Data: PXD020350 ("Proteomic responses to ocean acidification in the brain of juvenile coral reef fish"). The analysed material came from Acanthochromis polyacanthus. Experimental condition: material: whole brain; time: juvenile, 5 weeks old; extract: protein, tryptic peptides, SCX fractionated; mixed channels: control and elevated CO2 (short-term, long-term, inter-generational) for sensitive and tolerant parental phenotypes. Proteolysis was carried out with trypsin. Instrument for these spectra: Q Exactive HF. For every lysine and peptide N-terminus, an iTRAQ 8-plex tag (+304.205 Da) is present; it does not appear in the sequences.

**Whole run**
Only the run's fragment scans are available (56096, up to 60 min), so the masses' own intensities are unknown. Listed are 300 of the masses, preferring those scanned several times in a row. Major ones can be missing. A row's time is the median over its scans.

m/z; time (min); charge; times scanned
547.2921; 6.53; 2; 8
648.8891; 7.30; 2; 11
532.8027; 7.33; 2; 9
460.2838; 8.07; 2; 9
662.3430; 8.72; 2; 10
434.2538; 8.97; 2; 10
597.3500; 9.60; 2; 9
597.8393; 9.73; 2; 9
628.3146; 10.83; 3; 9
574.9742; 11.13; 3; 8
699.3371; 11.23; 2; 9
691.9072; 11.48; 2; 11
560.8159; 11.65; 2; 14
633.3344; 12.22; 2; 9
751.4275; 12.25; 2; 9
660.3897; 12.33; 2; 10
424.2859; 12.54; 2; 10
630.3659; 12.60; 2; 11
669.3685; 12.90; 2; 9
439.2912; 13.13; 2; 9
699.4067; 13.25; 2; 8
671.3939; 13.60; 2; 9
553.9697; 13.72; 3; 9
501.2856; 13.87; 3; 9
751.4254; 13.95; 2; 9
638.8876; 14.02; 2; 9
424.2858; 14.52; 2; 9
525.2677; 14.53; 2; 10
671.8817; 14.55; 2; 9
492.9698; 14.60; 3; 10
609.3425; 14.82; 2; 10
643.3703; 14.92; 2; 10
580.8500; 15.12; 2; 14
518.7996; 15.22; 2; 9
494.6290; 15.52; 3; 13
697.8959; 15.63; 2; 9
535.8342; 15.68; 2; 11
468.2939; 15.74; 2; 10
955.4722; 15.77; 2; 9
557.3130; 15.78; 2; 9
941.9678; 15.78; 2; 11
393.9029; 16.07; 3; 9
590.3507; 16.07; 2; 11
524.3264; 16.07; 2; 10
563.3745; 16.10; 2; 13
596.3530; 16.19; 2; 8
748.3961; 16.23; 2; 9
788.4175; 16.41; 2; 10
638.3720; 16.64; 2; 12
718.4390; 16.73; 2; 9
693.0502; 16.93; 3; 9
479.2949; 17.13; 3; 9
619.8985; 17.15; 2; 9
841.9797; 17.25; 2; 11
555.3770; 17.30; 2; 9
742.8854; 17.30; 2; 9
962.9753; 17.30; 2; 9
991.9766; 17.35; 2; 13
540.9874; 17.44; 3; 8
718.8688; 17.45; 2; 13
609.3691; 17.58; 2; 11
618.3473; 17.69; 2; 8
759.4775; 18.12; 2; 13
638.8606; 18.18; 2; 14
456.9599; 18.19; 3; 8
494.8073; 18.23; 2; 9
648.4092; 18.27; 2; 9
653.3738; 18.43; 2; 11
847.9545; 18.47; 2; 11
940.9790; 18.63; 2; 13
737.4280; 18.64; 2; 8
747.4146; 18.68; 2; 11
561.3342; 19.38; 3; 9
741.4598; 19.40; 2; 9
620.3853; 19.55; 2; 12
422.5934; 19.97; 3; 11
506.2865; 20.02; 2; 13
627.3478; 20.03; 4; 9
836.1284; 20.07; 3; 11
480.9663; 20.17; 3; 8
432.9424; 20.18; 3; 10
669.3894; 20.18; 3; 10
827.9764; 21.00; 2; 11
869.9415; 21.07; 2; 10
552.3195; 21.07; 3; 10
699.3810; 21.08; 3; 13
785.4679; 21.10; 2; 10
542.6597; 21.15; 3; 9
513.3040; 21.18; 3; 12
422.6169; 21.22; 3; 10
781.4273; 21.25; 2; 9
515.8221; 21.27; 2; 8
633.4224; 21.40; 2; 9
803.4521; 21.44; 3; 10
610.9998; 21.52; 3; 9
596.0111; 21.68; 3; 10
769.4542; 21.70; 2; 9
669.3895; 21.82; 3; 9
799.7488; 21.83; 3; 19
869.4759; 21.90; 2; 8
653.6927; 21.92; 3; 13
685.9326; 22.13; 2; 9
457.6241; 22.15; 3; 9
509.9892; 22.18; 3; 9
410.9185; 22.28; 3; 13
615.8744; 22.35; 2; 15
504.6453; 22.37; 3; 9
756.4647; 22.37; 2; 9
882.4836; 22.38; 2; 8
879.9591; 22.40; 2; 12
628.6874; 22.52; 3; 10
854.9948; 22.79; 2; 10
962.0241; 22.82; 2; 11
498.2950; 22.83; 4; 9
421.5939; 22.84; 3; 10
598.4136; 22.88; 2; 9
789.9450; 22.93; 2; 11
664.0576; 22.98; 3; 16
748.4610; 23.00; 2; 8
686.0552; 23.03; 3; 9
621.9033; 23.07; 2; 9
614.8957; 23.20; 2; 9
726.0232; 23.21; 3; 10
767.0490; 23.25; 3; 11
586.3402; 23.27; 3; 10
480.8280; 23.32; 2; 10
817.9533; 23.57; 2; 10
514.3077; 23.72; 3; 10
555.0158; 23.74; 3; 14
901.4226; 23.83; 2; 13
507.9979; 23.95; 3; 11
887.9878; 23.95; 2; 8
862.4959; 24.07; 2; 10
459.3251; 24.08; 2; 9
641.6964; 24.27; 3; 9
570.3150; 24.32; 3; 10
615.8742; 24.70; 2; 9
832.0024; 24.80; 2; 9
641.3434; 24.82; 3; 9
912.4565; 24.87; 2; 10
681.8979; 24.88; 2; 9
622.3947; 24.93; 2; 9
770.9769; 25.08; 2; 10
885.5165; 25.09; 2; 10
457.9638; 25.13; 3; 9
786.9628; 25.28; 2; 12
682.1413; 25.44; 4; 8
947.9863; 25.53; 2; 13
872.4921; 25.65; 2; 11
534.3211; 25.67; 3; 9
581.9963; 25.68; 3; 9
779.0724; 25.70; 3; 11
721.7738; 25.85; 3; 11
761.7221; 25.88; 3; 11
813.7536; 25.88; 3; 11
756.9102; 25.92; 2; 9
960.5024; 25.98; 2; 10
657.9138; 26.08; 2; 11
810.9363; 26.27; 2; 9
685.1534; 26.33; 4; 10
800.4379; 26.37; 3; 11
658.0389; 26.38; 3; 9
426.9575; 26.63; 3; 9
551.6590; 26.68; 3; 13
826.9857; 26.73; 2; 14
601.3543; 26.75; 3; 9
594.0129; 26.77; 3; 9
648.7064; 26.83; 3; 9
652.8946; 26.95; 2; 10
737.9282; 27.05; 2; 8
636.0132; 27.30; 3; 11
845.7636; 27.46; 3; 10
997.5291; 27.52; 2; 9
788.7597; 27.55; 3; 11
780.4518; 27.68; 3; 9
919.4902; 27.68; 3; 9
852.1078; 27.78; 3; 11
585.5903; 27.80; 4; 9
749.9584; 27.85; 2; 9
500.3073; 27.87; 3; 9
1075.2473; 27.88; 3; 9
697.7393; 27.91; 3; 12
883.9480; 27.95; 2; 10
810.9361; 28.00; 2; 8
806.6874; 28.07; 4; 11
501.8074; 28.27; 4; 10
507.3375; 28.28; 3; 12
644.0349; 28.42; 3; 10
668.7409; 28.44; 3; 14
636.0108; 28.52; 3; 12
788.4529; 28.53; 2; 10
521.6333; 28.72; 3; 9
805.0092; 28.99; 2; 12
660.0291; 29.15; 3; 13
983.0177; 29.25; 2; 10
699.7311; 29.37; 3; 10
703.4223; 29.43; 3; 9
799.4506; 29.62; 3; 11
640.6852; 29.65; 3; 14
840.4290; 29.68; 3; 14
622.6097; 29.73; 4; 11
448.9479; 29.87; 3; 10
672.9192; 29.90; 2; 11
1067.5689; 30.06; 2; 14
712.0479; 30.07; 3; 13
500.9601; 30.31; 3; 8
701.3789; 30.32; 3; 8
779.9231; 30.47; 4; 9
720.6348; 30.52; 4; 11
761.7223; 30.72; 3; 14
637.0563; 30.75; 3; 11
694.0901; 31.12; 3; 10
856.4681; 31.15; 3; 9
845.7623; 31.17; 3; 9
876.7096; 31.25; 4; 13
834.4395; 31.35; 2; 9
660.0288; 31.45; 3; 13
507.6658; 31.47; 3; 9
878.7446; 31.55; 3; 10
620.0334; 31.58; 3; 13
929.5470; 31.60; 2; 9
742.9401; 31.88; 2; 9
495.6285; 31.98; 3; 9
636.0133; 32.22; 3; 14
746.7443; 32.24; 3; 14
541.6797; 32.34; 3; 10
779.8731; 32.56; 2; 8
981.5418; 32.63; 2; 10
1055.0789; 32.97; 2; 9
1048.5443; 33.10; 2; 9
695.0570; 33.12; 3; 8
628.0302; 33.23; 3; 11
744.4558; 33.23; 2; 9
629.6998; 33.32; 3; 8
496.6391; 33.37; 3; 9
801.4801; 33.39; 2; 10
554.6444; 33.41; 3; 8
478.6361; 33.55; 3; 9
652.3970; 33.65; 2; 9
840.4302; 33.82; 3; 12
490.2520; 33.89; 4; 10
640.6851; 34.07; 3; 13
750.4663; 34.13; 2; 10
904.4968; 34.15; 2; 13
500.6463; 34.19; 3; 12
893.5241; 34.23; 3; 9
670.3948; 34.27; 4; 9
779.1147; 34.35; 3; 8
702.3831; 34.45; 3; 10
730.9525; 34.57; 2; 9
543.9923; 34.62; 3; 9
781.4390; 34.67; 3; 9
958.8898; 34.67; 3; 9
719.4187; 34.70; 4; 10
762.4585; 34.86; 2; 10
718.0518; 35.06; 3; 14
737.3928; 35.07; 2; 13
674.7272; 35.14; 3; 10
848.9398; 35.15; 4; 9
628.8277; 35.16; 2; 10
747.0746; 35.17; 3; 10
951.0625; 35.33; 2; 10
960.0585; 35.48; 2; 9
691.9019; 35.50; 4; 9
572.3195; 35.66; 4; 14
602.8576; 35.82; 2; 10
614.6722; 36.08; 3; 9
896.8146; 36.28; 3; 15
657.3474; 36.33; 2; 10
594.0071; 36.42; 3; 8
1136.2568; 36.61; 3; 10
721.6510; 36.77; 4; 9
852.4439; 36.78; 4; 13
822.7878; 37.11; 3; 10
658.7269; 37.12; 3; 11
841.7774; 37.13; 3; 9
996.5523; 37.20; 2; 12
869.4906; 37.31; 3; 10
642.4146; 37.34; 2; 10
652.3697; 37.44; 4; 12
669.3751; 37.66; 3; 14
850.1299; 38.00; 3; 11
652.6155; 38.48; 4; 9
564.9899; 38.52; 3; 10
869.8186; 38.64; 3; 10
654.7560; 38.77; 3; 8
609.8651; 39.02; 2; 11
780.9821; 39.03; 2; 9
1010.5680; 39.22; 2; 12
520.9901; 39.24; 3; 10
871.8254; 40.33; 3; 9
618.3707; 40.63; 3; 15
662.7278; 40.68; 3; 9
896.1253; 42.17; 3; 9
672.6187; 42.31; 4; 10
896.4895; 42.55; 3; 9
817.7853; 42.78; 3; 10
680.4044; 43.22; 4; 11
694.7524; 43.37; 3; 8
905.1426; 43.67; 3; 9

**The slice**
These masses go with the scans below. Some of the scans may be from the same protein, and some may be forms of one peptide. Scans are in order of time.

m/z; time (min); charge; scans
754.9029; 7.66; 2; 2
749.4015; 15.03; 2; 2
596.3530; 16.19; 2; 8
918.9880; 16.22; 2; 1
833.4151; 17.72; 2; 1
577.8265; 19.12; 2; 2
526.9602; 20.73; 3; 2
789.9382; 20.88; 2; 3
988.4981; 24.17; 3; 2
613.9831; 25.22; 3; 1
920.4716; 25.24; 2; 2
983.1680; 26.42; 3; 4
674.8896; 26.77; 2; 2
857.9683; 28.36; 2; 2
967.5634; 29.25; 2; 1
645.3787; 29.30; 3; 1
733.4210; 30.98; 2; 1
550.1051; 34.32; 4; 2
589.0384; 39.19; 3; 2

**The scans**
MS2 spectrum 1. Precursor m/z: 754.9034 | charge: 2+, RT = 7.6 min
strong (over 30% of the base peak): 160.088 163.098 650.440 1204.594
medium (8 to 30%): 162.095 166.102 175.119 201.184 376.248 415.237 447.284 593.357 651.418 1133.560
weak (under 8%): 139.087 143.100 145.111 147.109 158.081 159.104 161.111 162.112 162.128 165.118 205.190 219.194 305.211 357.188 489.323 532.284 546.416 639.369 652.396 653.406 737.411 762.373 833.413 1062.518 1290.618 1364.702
Sequence: AATQATETQQR (confidence 99%)
From: Small ribosomal subunit protein mS40 (A0A3Q1EF93)
Peaks accounted for: 175.119 -> y1; 305.211 -> intact tag; 376.248 -> b1; 447.284 -> b2; 532.284 -> y4; 762.373 -> y6; 833.413 -> y7; 1062.518 -> y9; 1133.560 -> y10

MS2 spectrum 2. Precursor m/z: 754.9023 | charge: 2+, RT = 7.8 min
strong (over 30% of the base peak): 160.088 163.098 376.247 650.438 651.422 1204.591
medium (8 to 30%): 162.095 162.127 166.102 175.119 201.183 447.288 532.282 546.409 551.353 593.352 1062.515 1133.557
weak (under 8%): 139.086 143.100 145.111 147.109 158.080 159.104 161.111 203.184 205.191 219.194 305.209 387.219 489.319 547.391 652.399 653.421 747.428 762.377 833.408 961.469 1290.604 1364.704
Same precursor as scan 1 and at about the same time. Recurring here: scan 1's b1, b2, y1, y4, y6, y7, y9 and y10.
Sequence: AATQATETQQR (confidence 99%)
From: Small ribosomal subunit protein mS40 (A0A3Q1EF93)
Peaks accounted for: 175.119 -> y1; 376.247 -> b1; 447.288 -> b2; 532.282 -> y4; 747.428 -> b5; 762.377 -> y6; 833.408 -> y7; 961.469 -> y8; 1062.515 -> y9; 1133.557 -> y10

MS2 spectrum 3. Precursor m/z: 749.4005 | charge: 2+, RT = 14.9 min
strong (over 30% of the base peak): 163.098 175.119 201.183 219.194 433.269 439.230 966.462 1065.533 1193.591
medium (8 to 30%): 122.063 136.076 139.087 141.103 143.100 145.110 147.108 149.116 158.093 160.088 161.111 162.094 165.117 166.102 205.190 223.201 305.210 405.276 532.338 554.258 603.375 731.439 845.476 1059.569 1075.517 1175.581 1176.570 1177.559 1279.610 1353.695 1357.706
Sequence: QVAQNVDTYR (confidence 99%)
From: Multifunctional fusion protein (A0A3Q1FNP5)
Peaks accounted for: 136.076 -> imm. Y; 158.093 -> y1-17; 175.119 -> y1; 305.210 -> intact tag; 405.276 -> a1; 433.269 -> b1; 439.230 -> y3; 532.338 -> b2; 554.258 -> y4; 603.375 -> b3; 731.439 -> b4; 845.476 -> b5; 966.462 -> y8; 1059.569 -> b7; 1065.533 -> y9

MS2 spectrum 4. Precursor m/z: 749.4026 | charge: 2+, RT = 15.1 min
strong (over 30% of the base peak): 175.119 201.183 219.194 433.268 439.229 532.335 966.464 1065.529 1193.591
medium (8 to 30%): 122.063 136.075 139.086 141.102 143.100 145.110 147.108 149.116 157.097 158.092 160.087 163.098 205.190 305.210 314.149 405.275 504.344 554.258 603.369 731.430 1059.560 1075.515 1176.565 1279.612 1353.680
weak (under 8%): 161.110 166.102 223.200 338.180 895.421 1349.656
The same precursor as scan 3 and at about the same time. Recurring here: that scan's b3, b4, b7, y1, y3, y4, y8 and y9.
Sequence: QVAQNVDTYR (confidence 99%)
From: Multifunctional fusion protein (A0A3Q1FNP5)
Peaks accounted for: 136.075 -> imm. Y; 158.092 -> y1-17; 175.119 -> y1; 305.210 -> intact tag; 338.180 -> y2; 405.275 -> a1; 433.268 -> b1; 439.229 -> y3; 504.344 -> a2; 532.335 -> b2; 554.258 -> y4; 603.369 -> b3; 731.430 -> b4; 895.421 -> y7; 966.464 -> y8; 1059.560 -> b7; 1065.529 -> y9

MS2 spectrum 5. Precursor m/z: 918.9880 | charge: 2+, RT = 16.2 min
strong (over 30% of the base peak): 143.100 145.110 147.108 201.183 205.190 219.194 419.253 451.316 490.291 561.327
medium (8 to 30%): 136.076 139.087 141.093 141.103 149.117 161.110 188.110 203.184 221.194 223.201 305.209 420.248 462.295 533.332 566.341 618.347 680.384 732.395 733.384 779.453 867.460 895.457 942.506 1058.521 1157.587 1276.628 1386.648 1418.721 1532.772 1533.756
Sequence: NAAGNYYVNDK (confidence 99%)
From: Multifunctional fusion protein (A0A3Q1FNP5)
Peaks accounted for: 136.076 -> imm. Y; 305.209 -> intact tag; 419.253 -> b1; 451.316 -> y1; 462.295 -> a2; 490.291 -> b2; 533.332 -> a3; 561.327 -> b3; 566.341 -> y2; 618.347 -> b4; 680.384 -> y3; 732.395 -> b5; 779.453 -> y4; 867.460 -> a6; 895.457 -> b6; 942.506 -> y5; 1058.521 -> b7; 1157.587 -> b8; 1276.628 -> y8; 1386.648 -> b10; 1418.721 -> y10

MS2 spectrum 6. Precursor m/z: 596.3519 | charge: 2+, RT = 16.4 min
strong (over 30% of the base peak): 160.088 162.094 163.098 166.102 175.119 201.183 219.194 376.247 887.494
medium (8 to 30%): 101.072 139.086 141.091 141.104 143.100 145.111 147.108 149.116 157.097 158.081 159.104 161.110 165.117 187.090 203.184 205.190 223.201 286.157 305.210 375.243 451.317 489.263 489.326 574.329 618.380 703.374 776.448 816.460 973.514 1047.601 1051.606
Sequence: AIEASVAAR (confidence 99%)
From: Multifunctional fusion protein (A0A3Q1FNP5)
Peaks accounted for: 175.119 -> y1; 376.247 -> b1; 489.326 -> b2; 574.329 -> y6; 618.380 -> b3; 703.374 -> y7; 776.448 -> b5; 816.460 -> y8

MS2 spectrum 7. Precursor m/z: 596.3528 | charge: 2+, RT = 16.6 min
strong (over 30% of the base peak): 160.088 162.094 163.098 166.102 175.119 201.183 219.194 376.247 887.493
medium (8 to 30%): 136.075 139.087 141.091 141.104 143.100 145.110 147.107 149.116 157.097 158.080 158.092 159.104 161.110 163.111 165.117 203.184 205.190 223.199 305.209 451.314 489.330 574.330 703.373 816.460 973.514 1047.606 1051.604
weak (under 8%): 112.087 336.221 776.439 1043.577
Same precursor as scan 6 and at about the same time. Recurring here: that scan's b1, b2, b5, y1, y6, y7 and y8.
Sequence: AIEASVAAR (confidence 99%)
From: Multifunctional fusion protein (A0A3Q1FNP5)
Peaks accounted for: 112.087 -> imm. R-17; 158.092 -> y1-17; 175.119 -> y1; 376.247 -> b1; 489.330 -> b2; 574.330 -> y6; 703.373 -> y7; 776.439 -> b5; 816.460 -> y8

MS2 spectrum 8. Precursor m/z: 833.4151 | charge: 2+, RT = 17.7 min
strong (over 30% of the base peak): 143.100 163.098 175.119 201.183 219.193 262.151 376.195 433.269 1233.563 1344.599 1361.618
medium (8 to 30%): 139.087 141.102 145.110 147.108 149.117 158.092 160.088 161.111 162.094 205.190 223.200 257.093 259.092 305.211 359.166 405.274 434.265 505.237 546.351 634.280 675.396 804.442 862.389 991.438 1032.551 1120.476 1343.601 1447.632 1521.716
Sequence: AGLEEGEERDTR (confidence 50%) or something else (confidence 50%)
From: IQ motif containing E (A0A3Q1FH28), if the peptide is right
Peaks accounted for: 158.092 -> y1-17; 175.119 -> y1; 305.211 -> intact tag; 405.274 -> a2; 433.269 -> b2; 546.351 -> b3; 675.396 -> b4; 804.442 -> b5; 862.389 -> y7; 991.438 -> y8; 1120.476 -> y9; 1233.563 -> y10

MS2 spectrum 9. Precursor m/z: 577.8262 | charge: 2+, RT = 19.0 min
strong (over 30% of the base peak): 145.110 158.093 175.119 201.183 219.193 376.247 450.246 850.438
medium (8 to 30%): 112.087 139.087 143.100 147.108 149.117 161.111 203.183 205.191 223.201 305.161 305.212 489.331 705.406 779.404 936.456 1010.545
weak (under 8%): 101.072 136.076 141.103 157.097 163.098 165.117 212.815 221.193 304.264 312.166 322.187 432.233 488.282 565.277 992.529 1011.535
Sequence: ALTDQFR (confidence 99%)
From: Sorcin (A0A3Q1GZY2)
Peaks accounted for: 101.072 -> imm. Q; 112.087 -> imm. R-17; 158.093 -> y1-17; 175.119 -> y1; 305.161 -> y2-17; 305.212 -> intact tag; 322.187 -> y2; 376.247 -> b1; 432.233 -> y3-18; 450.246 -> y3; 489.331 -> b2; 565.277 -> y4; 705.406 -> b4; 779.404 -> y6

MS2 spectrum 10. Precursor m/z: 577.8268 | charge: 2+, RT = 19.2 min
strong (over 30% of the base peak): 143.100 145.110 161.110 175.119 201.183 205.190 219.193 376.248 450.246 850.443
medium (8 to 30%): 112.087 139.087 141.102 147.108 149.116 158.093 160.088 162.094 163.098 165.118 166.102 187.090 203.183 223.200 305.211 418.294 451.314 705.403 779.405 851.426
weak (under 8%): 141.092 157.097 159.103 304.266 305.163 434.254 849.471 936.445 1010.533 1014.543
Same precursor as scan 9 and at about the same time. Recurring here: that scan's b1, b4, y1, y3 and y6.
Sequence: ALTDQFR (confidence 85%) or something else (confidence 15%)
From: Sorcin (A0A3Q1GZY2)
Peaks accounted for: 112.087 -> imm. R-17; 158.093 -> y1-17; 175.119 -> y1; 305.163 -> y2-17; 305.211 -> intact tag; 376.248 -> b1; 450.246 -> y3; 705.403 -> b4; 779.405 -> y6

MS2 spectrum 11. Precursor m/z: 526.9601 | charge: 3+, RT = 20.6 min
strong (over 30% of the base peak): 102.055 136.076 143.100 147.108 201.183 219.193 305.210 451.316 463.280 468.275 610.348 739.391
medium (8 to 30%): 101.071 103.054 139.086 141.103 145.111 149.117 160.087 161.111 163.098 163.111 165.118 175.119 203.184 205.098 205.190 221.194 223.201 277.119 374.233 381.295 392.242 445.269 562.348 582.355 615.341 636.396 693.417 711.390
Sequence: SAFEFGGQK (confidence 99%)
From: Multifunctional fusion protein (A0A3Q1FNP5)
Peaks accounted for: 101.071 -> imm. Q; 102.055 -> imm. E; 305.210 -> intact tag; 392.242 -> b1; 445.269 -> b2-18; 451.316 -> y1; 463.280 -> b2; 562.348 -> y2-17; 582.355 -> a3; 610.348 -> b3; 636.396 -> y3; 693.417 -> y4; 711.390 -> a4; 739.391 -> b4

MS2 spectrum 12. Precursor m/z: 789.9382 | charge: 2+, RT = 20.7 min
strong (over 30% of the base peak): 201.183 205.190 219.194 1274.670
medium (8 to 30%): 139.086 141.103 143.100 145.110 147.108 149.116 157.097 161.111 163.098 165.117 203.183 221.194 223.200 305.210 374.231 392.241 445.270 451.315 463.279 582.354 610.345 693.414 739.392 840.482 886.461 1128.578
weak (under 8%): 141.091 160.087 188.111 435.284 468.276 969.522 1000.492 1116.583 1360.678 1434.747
The same neutral mass as scan 11, in a different charge state and at about the same time. The peaks in common include scan 11's b1, b2, b3, b4, y1 and y4.
Sequence: SAFEFGGQK (confidence 99%)
From: Multifunctional fusion protein (A0A3Q1FNP5)
Peaks accounted for: 305.210 -> intact tag; 392.241 -> b1; 435.284 -> a2; 445.270 -> b2-18; 451.315 -> y1; 463.279 -> b2; 582.354 -> a3; 610.345 -> b3; 693.414 -> y4; 739.392 -> b4; 840.482 -> y5; 886.461 -> b5; 969.522 -> y6; 1000.492 -> b7; 1116.583 -> y7

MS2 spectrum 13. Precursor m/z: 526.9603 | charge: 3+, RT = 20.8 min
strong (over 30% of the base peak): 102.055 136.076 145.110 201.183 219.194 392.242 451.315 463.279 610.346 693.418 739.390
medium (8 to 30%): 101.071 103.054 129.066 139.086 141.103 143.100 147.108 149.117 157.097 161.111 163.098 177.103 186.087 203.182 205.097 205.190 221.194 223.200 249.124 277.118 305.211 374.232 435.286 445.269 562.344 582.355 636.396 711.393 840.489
Same precursor as scan 11 and at about the same time. The peaks in common include that scan's b1, b2, b3, b4, y1, y3 and y4.
Sequence: SAFEFGGQK (confidence 99%)
From: Multifunctional fusion protein (A0A3Q1FNP5)
Peaks accounted for: 101.071 -> imm. Q; 102.055 -> imm. E; 177.103 -> internal FG-28; 186.087 -> internal GQ; 205.097 -> internal FG; 249.124 -> internal FE-28; 277.118 -> internal FE; 305.211 -> intact tag; 392.242 -> b1; 435.286 -> a2; 445.269 -> b2-18; 451.315 -> y1; 463.279 -> b2; 562.344 -> y2-17; 582.355 -> a3; 610.346 -> b3; 636.396 -> y3; 693.418 -> y4; 711.393 -> a4; 739.390 -> b4; 840.489 -> y5

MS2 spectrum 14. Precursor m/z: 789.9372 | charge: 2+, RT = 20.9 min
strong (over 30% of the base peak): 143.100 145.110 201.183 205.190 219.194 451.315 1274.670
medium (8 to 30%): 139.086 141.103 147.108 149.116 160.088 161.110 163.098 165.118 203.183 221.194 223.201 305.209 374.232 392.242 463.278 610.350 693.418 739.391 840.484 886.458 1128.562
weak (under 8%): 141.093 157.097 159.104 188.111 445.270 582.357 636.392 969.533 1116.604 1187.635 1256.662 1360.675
Same neutral mass as scan 13, in a different charge state and at about the same time. The peaks in common include that scan's b1, b2, b3, b4, y1, y3, y4 and y5.
Sequence: SAFEFGGQK (confidence 99%)
From: Multifunctional fusion protein (A0A3Q1FNP5)
Peaks accounted for: 305.209 -> intact tag; 392.242 -> b1; 445.270 -> b2-18; 451.315 -> y1; 463.278 -> b2; 582.357 -> a3; 610.350 -> b3; 636.392 -> y3; 693.418 -> y4; 739.391 -> b4; 840.484 -> y5; 886.458 -> b5; 969.533 -> y6; 1116.604 -> y7; 1128.562 -> b8; 1187.635 -> y8

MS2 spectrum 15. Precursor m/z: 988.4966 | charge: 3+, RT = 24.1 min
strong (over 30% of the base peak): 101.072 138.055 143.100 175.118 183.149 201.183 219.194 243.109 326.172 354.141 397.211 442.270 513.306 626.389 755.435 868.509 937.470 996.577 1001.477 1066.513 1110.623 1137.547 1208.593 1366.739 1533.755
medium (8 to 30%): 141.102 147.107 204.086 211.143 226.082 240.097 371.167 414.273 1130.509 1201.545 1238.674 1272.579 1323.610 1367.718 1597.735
Sequence: HAIELQNQQPLDAAESTNTM(+15.99)LYR (confidence 99%)
From: Multifunctional fusion protein (A0A3Q1FNP5)
Peaks accounted for: 101.072 -> imm. Q; 175.118 -> y1; 183.149 -> internal PL-28; 211.143 -> internal PL; 243.109 -> internal QN; 326.172 -> internal PLD; 371.167 -> internal QNQ; 414.273 -> a1; 442.270 -> b1; 513.306 -> b2; 626.389 -> b3; 755.435 -> b4; 868.509 -> b5; 937.470 -> y8-64; 996.577 -> b6; 1001.477 -> y8; 1066.513 -> y9-64; 1110.623 -> b7; 1130.509 -> y9; 1137.547 -> y10-64; 1201.545 -> y10; 1208.593 -> y11-64; 1238.674 -> b8; 1272.579 -> y11; 1323.610 -> y12-64; 1366.739 -> b9; 1533.755 -> y14-64; 1597.735 -> y14

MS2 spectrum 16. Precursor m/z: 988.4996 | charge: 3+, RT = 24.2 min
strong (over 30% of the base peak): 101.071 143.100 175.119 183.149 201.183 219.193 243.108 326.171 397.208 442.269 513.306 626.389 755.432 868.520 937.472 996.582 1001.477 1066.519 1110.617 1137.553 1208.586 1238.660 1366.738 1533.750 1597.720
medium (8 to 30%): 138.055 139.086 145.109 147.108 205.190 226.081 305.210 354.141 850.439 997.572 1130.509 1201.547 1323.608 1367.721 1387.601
Same precursor as scan 15 and at about the same time. Shared peaks include scan 15's b6, b7, b8, b9, y1, y8, y9 and y10.
Sequence: HAIELQNQQPLDAAESTNTM(+15.99)LYR (confidence 99%)
From: Multifunctional fusion protein (A0A3Q1FNP5)
Peaks accounted for: 101.071 -> imm. Q; 175.119 -> y1; 243.108 -> internal QN; 305.210 -> intact tag; 326.171 -> internal PLD; 397.208 -> internal PLDA; 442.269 -> b1; 513.306 -> b2; 626.389 -> b3; 755.432 -> b4; 850.439 -> y7-64; 868.520 -> b5; 937.472 -> y8-64; 996.582 -> b6; 1001.477 -> y8; 1066.519 -> y9-64; 1110.617 -> b7; 1130.509 -> y9; 1137.553 -> y10-64; 1201.547 -> y10; 1208.586 -> y11-64; 1238.660 -> b8; 1323.608 -> y12-64; 1366.738 -> b9; 1387.601 -> y12; 1533.750 -> y14-64

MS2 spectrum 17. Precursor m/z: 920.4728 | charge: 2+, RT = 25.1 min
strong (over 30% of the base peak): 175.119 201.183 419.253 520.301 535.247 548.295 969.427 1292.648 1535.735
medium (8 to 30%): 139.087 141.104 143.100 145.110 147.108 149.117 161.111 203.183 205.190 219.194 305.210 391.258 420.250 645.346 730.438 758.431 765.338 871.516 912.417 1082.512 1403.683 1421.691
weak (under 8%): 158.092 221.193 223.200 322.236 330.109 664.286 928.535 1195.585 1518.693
Sequence: NEPILGFTEGSSER (confidence 99%)
From: Multifunctional fusion protein (A0A3Q1FNP5)
Peaks accounted for: 158.092 -> y1-17; 175.119 -> y1; 305.210 -> intact tag; 391.258 -> a1; 419.253 -> b1; 520.301 -> a2; 535.247 -> y5; 548.295 -> b2; 645.346 -> b3; 664.286 -> y6; 730.438 -> a4; 758.431 -> b4; 765.338 -> y7; 871.516 -> b5; 912.417 -> y8; 928.535 -> b6; 969.427 -> y9; 1082.512 -> y10; 1195.585 -> y11; 1292.648 -> y12; 1403.683 -> y13-18; 1421.691 -> y13

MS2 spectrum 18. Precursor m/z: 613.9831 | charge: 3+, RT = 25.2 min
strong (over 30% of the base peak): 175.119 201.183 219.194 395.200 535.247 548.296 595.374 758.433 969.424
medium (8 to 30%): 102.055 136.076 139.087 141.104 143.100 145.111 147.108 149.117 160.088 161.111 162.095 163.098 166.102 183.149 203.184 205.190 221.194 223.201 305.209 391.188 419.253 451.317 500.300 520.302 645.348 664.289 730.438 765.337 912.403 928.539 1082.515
The same neutral mass as scan 17, at another charge and at about the same time. Shared peaks include scan 17's b6, y1, y5, y6, y7, y8, y9 and y10.
Sequence: NEPILGFTEGSSER (confidence 99%)
From: Multifunctional fusion protein (A0A3Q1FNP5)
Peaks accounted for: 102.055 -> imm. E; 175.119 -> y1; 305.209 -> intact tag; 391.188 -> y3; 419.253 -> b1; 520.302 -> a2; 535.247 -> y5; 548.296 -> b2; 645.348 -> b3; 664.289 -> y6; 730.438 -> a4; 758.433 -> b4; 765.337 -> y7; 912.403 -> y8; 928.539 -> b6; 969.424 -> y9; 1082.515 -> y10

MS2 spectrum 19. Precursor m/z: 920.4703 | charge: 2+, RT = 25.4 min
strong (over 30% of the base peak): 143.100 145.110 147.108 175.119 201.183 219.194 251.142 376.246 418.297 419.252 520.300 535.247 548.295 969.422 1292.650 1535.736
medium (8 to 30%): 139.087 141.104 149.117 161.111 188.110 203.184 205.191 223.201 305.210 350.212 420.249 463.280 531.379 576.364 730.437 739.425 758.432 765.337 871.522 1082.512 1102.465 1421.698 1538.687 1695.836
The same neutral mass as scan 18, at another charge and at about the same time. Shared peaks include that scan's b1, b2, b4, y1, y5, y7, y9 and y10.
Sequence: NEPILGFTEGSSER (confidence 99%)
From: Multifunctional fusion protein (A0A3Q1FNP5)
Peaks accounted for: 175.119 -> y1; 305.210 -> intact tag; 419.252 -> b1; 520.300 -> a2; 535.247 -> y5; 548.295 -> b2; 730.437 -> a4; 758.432 -> b4; 765.337 -> y7; 871.522 -> b5; 969.422 -> y9; 1082.512 -> y10; 1292.650 -> y12; 1421.698 -> y13

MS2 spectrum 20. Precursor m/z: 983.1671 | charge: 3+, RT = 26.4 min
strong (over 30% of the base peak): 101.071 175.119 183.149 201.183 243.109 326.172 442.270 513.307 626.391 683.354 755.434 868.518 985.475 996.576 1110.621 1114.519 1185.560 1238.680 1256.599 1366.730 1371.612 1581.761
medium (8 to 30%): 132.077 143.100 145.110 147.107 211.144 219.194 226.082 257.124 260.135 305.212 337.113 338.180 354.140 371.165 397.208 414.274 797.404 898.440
Compared with scan 15, the neutral mass is about 15.99 Da lighter. The peaks in common include that scan's b3, b4, b5, b6, b7, b8, b9 and y1. Shifted by that mass: scan 15's y8 to 985.475, y9 to 1114.519, y10 to 1185.560, y11 to 1256.599, y14 to 1581.761.
Sequence: HAIELQNQQPLDAAESTNTMLYR (confidence 99%)
From: Multifunctional fusion protein (A0A3Q1FNP5)
Peaks accounted for: 101.071 -> imm. Q; 175.119 -> y1; 183.149 -> internal PL-28; 211.144 -> internal PL; 243.109 -> internal QN; 257.124 -> internal QQ; 305.212 -> intact tag; 326.172 -> internal PLD; 338.180 -> y2; 371.165 -> internal QNQ; 397.208 -> internal PLDA; 414.274 -> a1; 442.270 -> b1; 513.307 -> b2; 626.391 -> b3; 683.354 -> y5; 755.434 -> b4; 797.404 -> y6; 868.518 -> b5; 898.440 -> y7; 985.475 -> y8; 996.576 -> b6; 1110.621 -> b7; 1114.519 -> y9; 1185.560 -> y10; 1238.680 -> b8; 1256.599 -> y11; 1366.730 -> b9; 1371.612 -> y12; 1581.761 -> y14

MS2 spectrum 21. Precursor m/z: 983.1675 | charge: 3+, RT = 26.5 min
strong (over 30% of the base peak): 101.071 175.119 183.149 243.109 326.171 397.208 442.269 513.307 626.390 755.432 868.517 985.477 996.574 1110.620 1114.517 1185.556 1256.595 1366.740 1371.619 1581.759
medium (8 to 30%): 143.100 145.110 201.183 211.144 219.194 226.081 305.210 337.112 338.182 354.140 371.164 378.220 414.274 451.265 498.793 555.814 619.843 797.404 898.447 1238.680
The same precursor as scan 20 and at about the same time. Recurring here: scan 20's y6, y7, y8, y9, y10, y11, y12 and y14.
Sequence: HAIELQNQQPLDAAESTNTMLYR (confidence 99%)
From: Multifunctional fusion protein (A0A3Q1FNP5)
Peaks accounted for: 101.071 -> imm. Q; 175.119 -> y1; 183.149 -> internal PL-28; 211.144 -> internal PL; 243.109 -> internal QN; 305.210 -> intact tag; 326.171 -> internal PLD; 338.182 -> y2; 371.164 -> internal QNQ; 378.220 -> b4(2+); 397.208 -> internal PLDA; 414.274 -> a1; 442.269 -> b1; 451.265 -> y3; 498.793 -> b6(2+); 513.307 -> b2; 555.814 -> b7(2+); 619.843 -> b8(2+); 626.390 -> b3; 755.432 -> b4; 797.404 -> y6; 868.517 -> b5; 898.447 -> y7; 985.477 -> y8; 996.574 -> b6; 1110.620 -> b7; 1114.517 -> y9; 1185.556 -> y10; 1238.680 -> b8; 1256.595 -> y11; 1366.740 -> b9; 1371.619 -> y12; 1581.759 -> y14

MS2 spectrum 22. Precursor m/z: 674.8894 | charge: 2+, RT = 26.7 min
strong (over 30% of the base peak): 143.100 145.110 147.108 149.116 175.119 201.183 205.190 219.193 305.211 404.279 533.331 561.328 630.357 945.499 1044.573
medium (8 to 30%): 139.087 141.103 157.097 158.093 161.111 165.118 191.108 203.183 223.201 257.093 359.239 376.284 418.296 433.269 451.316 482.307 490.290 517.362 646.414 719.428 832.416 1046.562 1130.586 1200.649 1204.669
Sequence: VISDAAEALR (confidence 99%)
From: Multifunctional fusion protein (A0A3Q1FNP5)
Peaks accounted for: 158.093 -> y1-17; 175.119 -> y1; 305.211 -> intact tag; 359.239 -> y3; 376.284 -> a1; 404.279 -> b1; 517.362 -> b2; 630.357 -> y6; 719.428 -> b4; 832.416 -> y8; 945.499 -> y9

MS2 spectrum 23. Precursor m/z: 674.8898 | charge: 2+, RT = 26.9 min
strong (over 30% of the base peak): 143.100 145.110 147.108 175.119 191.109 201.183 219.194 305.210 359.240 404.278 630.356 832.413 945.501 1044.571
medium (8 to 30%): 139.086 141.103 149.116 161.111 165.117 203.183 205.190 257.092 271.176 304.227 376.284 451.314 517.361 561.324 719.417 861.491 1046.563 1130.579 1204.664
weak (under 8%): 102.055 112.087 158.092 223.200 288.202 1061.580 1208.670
Same precursor as scan 22 and at about the same time. Recurring here: scan 22's b1, b2, b4, y1, y3, y6, y8 and y9.
Sequence: VISDAAEALR (confidence 99%)
From: Multifunctional fusion protein (A0A3Q1FNP5)
Peaks accounted for: 102.055 -> imm. E; 112.087 -> imm. R-17; 158.092 -> y1-17; 175.119 -> y1; 271.176 -> y2-17; 288.202 -> y2; 305.210 -> intact tag; 359.240 -> y3; 376.284 -> a1; 404.278 -> b1; 517.361 -> b2; 630.356 -> y6; 719.417 -> b4; 832.413 -> y8; 861.491 -> b6; 945.501 -> y9; 1061.580 -> b8

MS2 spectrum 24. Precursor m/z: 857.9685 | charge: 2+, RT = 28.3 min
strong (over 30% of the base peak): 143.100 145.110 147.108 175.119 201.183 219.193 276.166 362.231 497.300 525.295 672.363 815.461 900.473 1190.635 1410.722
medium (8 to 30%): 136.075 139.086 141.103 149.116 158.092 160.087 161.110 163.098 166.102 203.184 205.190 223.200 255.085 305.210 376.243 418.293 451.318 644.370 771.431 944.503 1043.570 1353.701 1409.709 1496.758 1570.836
Sequence: GYFVEPTIVETR (confidence 99%)
From: Multifunctional fusion protein (A0A3Q1FNP5)
Peaks accounted for: 136.075 -> imm. Y; 158.092 -> y1-17; 175.119 -> y1; 276.166 -> y2; 305.210 -> intact tag; 362.231 -> b1; 497.300 -> a2; 525.295 -> b2; 644.370 -> a3; 672.363 -> b3; 771.431 -> b4; 815.461 -> y7; 900.473 -> b5; 944.503 -> y8; 1043.570 -> y9; 1190.635 -> y10; 1353.701 -> y11

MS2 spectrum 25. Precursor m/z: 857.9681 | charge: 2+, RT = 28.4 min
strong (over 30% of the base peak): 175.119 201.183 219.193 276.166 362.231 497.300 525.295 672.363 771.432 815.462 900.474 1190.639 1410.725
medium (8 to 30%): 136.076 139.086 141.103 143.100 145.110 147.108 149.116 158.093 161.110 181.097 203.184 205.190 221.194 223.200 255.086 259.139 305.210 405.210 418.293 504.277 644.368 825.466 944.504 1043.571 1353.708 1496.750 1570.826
Same precursor as scan 24 and at about the same time. Shared peaks include scan 24's b5, y1, y2, y7, y8, y9, y10 and y11.
Sequence: GYFVEPTIVETR (confidence 99%)
From: Multifunctional fusion protein (A0A3Q1FNP5)
Peaks accounted for: 136.076 -> imm. Y; 158.093 -> y1-17; 175.119 -> y1; 259.139 -> y2-17; 276.166 -> y2; 305.210 -> intact tag; 362.231 -> b1; 405.210 -> y3; 497.300 -> a2; 504.277 -> y4; 525.295 -> b2; 644.368 -> a3; 672.363 -> b3; 771.432 -> b4; 815.462 -> y7; 900.474 -> b5; 944.504 -> y8; 1043.571 -> y9; 1190.639 -> y10; 1353.708 -> y11

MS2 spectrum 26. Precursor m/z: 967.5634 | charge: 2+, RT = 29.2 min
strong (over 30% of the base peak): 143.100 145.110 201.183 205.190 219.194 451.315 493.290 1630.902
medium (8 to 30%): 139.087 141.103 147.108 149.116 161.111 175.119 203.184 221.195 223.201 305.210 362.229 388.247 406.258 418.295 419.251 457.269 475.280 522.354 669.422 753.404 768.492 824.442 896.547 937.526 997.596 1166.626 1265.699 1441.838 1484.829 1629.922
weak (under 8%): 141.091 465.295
Sequence: TSPYALTGAVFAK (confidence 99%)
From: Multifunctional fusion protein (A0A3Q1FNP5)
Peaks accounted for: 305.210 -> intact tag; 406.258 -> b1; 451.315 -> y1; 465.295 -> a2; 475.280 -> b2-18; 493.290 -> b2; 522.354 -> y2; 669.422 -> y3; 753.404 -> b4; 768.492 -> y4; 824.442 -> b5; 896.547 -> y6; 937.526 -> b6; 997.596 -> y7; 1166.626 -> b9; 1265.699 -> b10; 1441.838 -> y11

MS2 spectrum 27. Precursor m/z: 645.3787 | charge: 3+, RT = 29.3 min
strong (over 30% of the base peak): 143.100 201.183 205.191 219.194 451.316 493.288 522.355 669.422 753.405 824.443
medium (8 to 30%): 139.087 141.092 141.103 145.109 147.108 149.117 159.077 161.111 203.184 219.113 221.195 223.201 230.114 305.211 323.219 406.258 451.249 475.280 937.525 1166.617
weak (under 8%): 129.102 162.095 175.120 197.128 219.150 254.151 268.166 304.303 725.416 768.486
The same neutral mass as scan 26, in a different charge state and at about the same time. The peaks in common include scan 26's b4, b5, b6, b9, y1, y2, y3 and y4.
Sequence: TSPYALTGAVFAK (confidence 99%)
From: Multifunctional fusion protein (A0A3Q1FNP5)
Peaks accounted for: 159.077 -> internal TG; 219.113 -> internal FA; 230.114 -> internal TGA; 305.211 -> intact tag; 406.258 -> b1; 451.316 -> y1; 475.280 -> b2-18; 493.288 -> b2; 522.355 -> y2; 669.422 -> y3; 753.405 -> b4; 768.486 -> y4; 824.443 -> b5; 937.525 -> b6; 1166.617 -> b9

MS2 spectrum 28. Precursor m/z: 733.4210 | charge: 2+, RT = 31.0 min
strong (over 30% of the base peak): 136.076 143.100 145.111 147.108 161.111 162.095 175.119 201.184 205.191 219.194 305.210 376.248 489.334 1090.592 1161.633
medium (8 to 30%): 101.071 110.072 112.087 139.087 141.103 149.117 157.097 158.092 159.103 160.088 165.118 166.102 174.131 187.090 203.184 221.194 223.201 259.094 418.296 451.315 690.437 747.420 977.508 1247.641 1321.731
Sequence: ALTEVATMVAR (confidence 90%)
From: Nicastrin (A0A3Q1EQ29)
Peaks accounted for: 112.087 -> imm. R-17; 158.092 -> y1-17; 175.119 -> y1; 305.210 -> intact tag; 376.248 -> b1; 489.334 -> b2; 747.420 -> y7; 977.508 -> y9; 1090.592 -> y10

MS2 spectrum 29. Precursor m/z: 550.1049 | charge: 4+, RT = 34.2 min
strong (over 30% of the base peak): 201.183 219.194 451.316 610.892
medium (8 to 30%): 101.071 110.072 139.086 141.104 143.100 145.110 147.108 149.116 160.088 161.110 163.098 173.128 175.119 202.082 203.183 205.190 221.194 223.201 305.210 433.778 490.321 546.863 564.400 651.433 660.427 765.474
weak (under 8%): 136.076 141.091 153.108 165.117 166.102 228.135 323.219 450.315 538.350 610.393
Sequence: KELLQVLNSLK (confidence 99%)
From: Multifunctional fusion protein (A0A3Q1FNP5)
Peaks accounted for: 101.071 -> imm. Q; 305.210 -> intact tag; 433.778 -> b2(2+); 451.316 -> y1; 490.321 -> b3(2+); 538.350 -> b4-17(2+); 546.863 -> b4(2+); 564.400 -> y2; 610.892 -> b5(2+); 651.433 -> y3; 660.427 -> b6(2+); 765.474 -> y4

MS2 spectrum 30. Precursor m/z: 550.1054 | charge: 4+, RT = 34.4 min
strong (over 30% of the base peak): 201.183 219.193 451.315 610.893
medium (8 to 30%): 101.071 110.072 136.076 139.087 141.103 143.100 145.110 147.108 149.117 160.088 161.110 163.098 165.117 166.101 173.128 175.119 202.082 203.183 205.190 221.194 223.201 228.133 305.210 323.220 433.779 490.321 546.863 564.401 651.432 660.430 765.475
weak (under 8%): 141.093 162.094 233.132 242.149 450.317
Same precursor as scan 29 and at about the same time. Recurring here: scan 29's b3(2+), b4(2+), b5(2+), b6(2+), y1, y2, y3 and y4.
Sequence: KELLQVLNSLK (confidence 99%)
From: Multifunctional fusion protein (A0A3Q1FNP5)
Peaks accounted for: 101.071 -> imm. Q; 305.210 -> intact tag; 433.779 -> b2(2+); 451.315 -> y1; 490.321 -> b3(2+); 546.863 -> b4(2+); 564.401 -> y2; 610.893 -> b5(2+); 651.432 -> y3; 660.430 -> b6(2+); 765.475 -> y4

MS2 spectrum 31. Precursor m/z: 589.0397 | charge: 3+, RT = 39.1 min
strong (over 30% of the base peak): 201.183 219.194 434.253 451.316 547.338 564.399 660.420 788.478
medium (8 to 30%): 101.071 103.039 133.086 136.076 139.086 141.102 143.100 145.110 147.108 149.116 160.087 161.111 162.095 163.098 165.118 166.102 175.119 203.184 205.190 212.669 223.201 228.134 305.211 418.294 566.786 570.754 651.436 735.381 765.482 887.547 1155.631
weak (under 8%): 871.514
Relative to scan 29, the neutral mass is about 432.29 Da lighter. The peaks in common include that scan's y1, y2 and y3.
Sequence: ELLQVLNSLK (confidence 99%)
From: Multifunctional fusion protein (A0A3Q1FNP5)
Peaks accounted for: 101.071 -> imm. Q; 228.134 -> internal QV; 305.211 -> intact tag; 434.253 -> b1; 451.316 -> y1; 547.338 -> b2; 564.399 -> y2; 651.436 -> y3; 660.420 -> b3; 788.478 -> b4; 887.547 -> b5

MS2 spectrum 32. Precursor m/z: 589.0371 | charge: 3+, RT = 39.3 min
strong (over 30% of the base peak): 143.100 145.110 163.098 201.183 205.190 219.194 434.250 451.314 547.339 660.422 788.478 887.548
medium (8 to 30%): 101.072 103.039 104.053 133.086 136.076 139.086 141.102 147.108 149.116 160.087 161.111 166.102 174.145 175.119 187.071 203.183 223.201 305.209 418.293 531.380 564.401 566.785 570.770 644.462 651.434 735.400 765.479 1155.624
The same precursor as scan 31 and at about the same time. Recurring here: that scan's b1, b2, b3, b4, b5, y1, y2 and y3.
Sequence: ELLQVLNSLK (confidence 99%)
From: Multifunctional fusion protein (A0A3Q1FNP5)
Peaks accounted for: 101.072 -> imm. Q; 305.209 -> intact tag; 434.250 -> b1; 451.314 -> y1; 547.339 -> b2; 564.401 -> y2; 651.434 -> y3; 660.422 -> b3; 765.479 -> y4; 788.478 -> b4; 887.548 -> b5

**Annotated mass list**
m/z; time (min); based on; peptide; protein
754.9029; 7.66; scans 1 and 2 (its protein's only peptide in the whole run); AATQATETQQR; Small ribosomal subunit protein mS40 (A0A3Q1EF93) (rests on one peptide)
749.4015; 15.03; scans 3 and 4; QVAQNVDTYR; Multifunctional fusion protein (A0A3Q1FNP5)
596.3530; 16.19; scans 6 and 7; AIEASVAAR; Multifunctional fusion protein (A0A3Q1FNP5)
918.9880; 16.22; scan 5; NAAGNYYVNDK; Multifunctional fusion protein (A0A3Q1FNP5)
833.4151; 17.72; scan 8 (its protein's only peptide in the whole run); AGLEEGEERDTR (uncertain); IQ motif containing E (A0A3Q1FH28), if the peptide is right (rests on one peptide)
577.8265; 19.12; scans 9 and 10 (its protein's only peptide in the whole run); ALTDQFR; Sorcin (A0A3Q1GZY2) (rests on one peptide)
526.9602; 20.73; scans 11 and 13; SAFEFGGQK; Multifunctional fusion protein (A0A3Q1FNP5)
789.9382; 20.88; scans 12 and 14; SAFEFGGQK; Multifunctional fusion protein (A0A3Q1FNP5)
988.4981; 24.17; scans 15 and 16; HAIELQNQQPLDAAESTNTM(+15.99)LYR; Multifunctional fusion protein (A0A3Q1FNP5)
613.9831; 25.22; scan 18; NEPILGFTEGSSER; Multifunctional fusion protein (A0A3Q1FNP5)
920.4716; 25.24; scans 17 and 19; NEPILGFTEGSSER; Multifunctional fusion protein (A0A3Q1FNP5)
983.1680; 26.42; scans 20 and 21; HAIELQNQQPLDAAESTNTMLYR; Multifunctional fusion protein (A0A3Q1FNP5)
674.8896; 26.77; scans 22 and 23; VISDAAEALR; Multifunctional fusion protein (A0A3Q1FNP5)
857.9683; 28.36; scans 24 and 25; GYFVEPTIVETR; Multifunctional fusion protein (A0A3Q1FNP5)
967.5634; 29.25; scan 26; TSPYALTGAVFAK; Multifunctional fusion protein (A0A3Q1FNP5)
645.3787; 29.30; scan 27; TSPYALTGAVFAK; Multifunctional fusion protein (A0A3Q1FNP5)
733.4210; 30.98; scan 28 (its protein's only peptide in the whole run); ALTEVATMVAR; Nicastrin (A0A3Q1EQ29) (rests on one peptide)
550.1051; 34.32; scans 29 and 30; KELLQVLNSLK; Multifunctional fusion protein (A0A3Q1FNP5)
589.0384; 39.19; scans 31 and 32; ELLQVLNSLK; Multifunctional fusion protein (A0A3Q1FNP5)

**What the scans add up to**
- Scans 3, 4, 5, 6, 7, 11, 12, 13, 14, 15, 16, 17, 18, 19, 20, 21, 22, 23, 24, 25, 26, 27, 29, 30, 31 and 32: 11 peptides of Multifunctional fusion protein (A0A3Q1FNP5). These scans cover residues 27-51, 98-106, 169-191, 290-299, 332-340, 419-430, 466-478 and 482-502 of its 602 residues.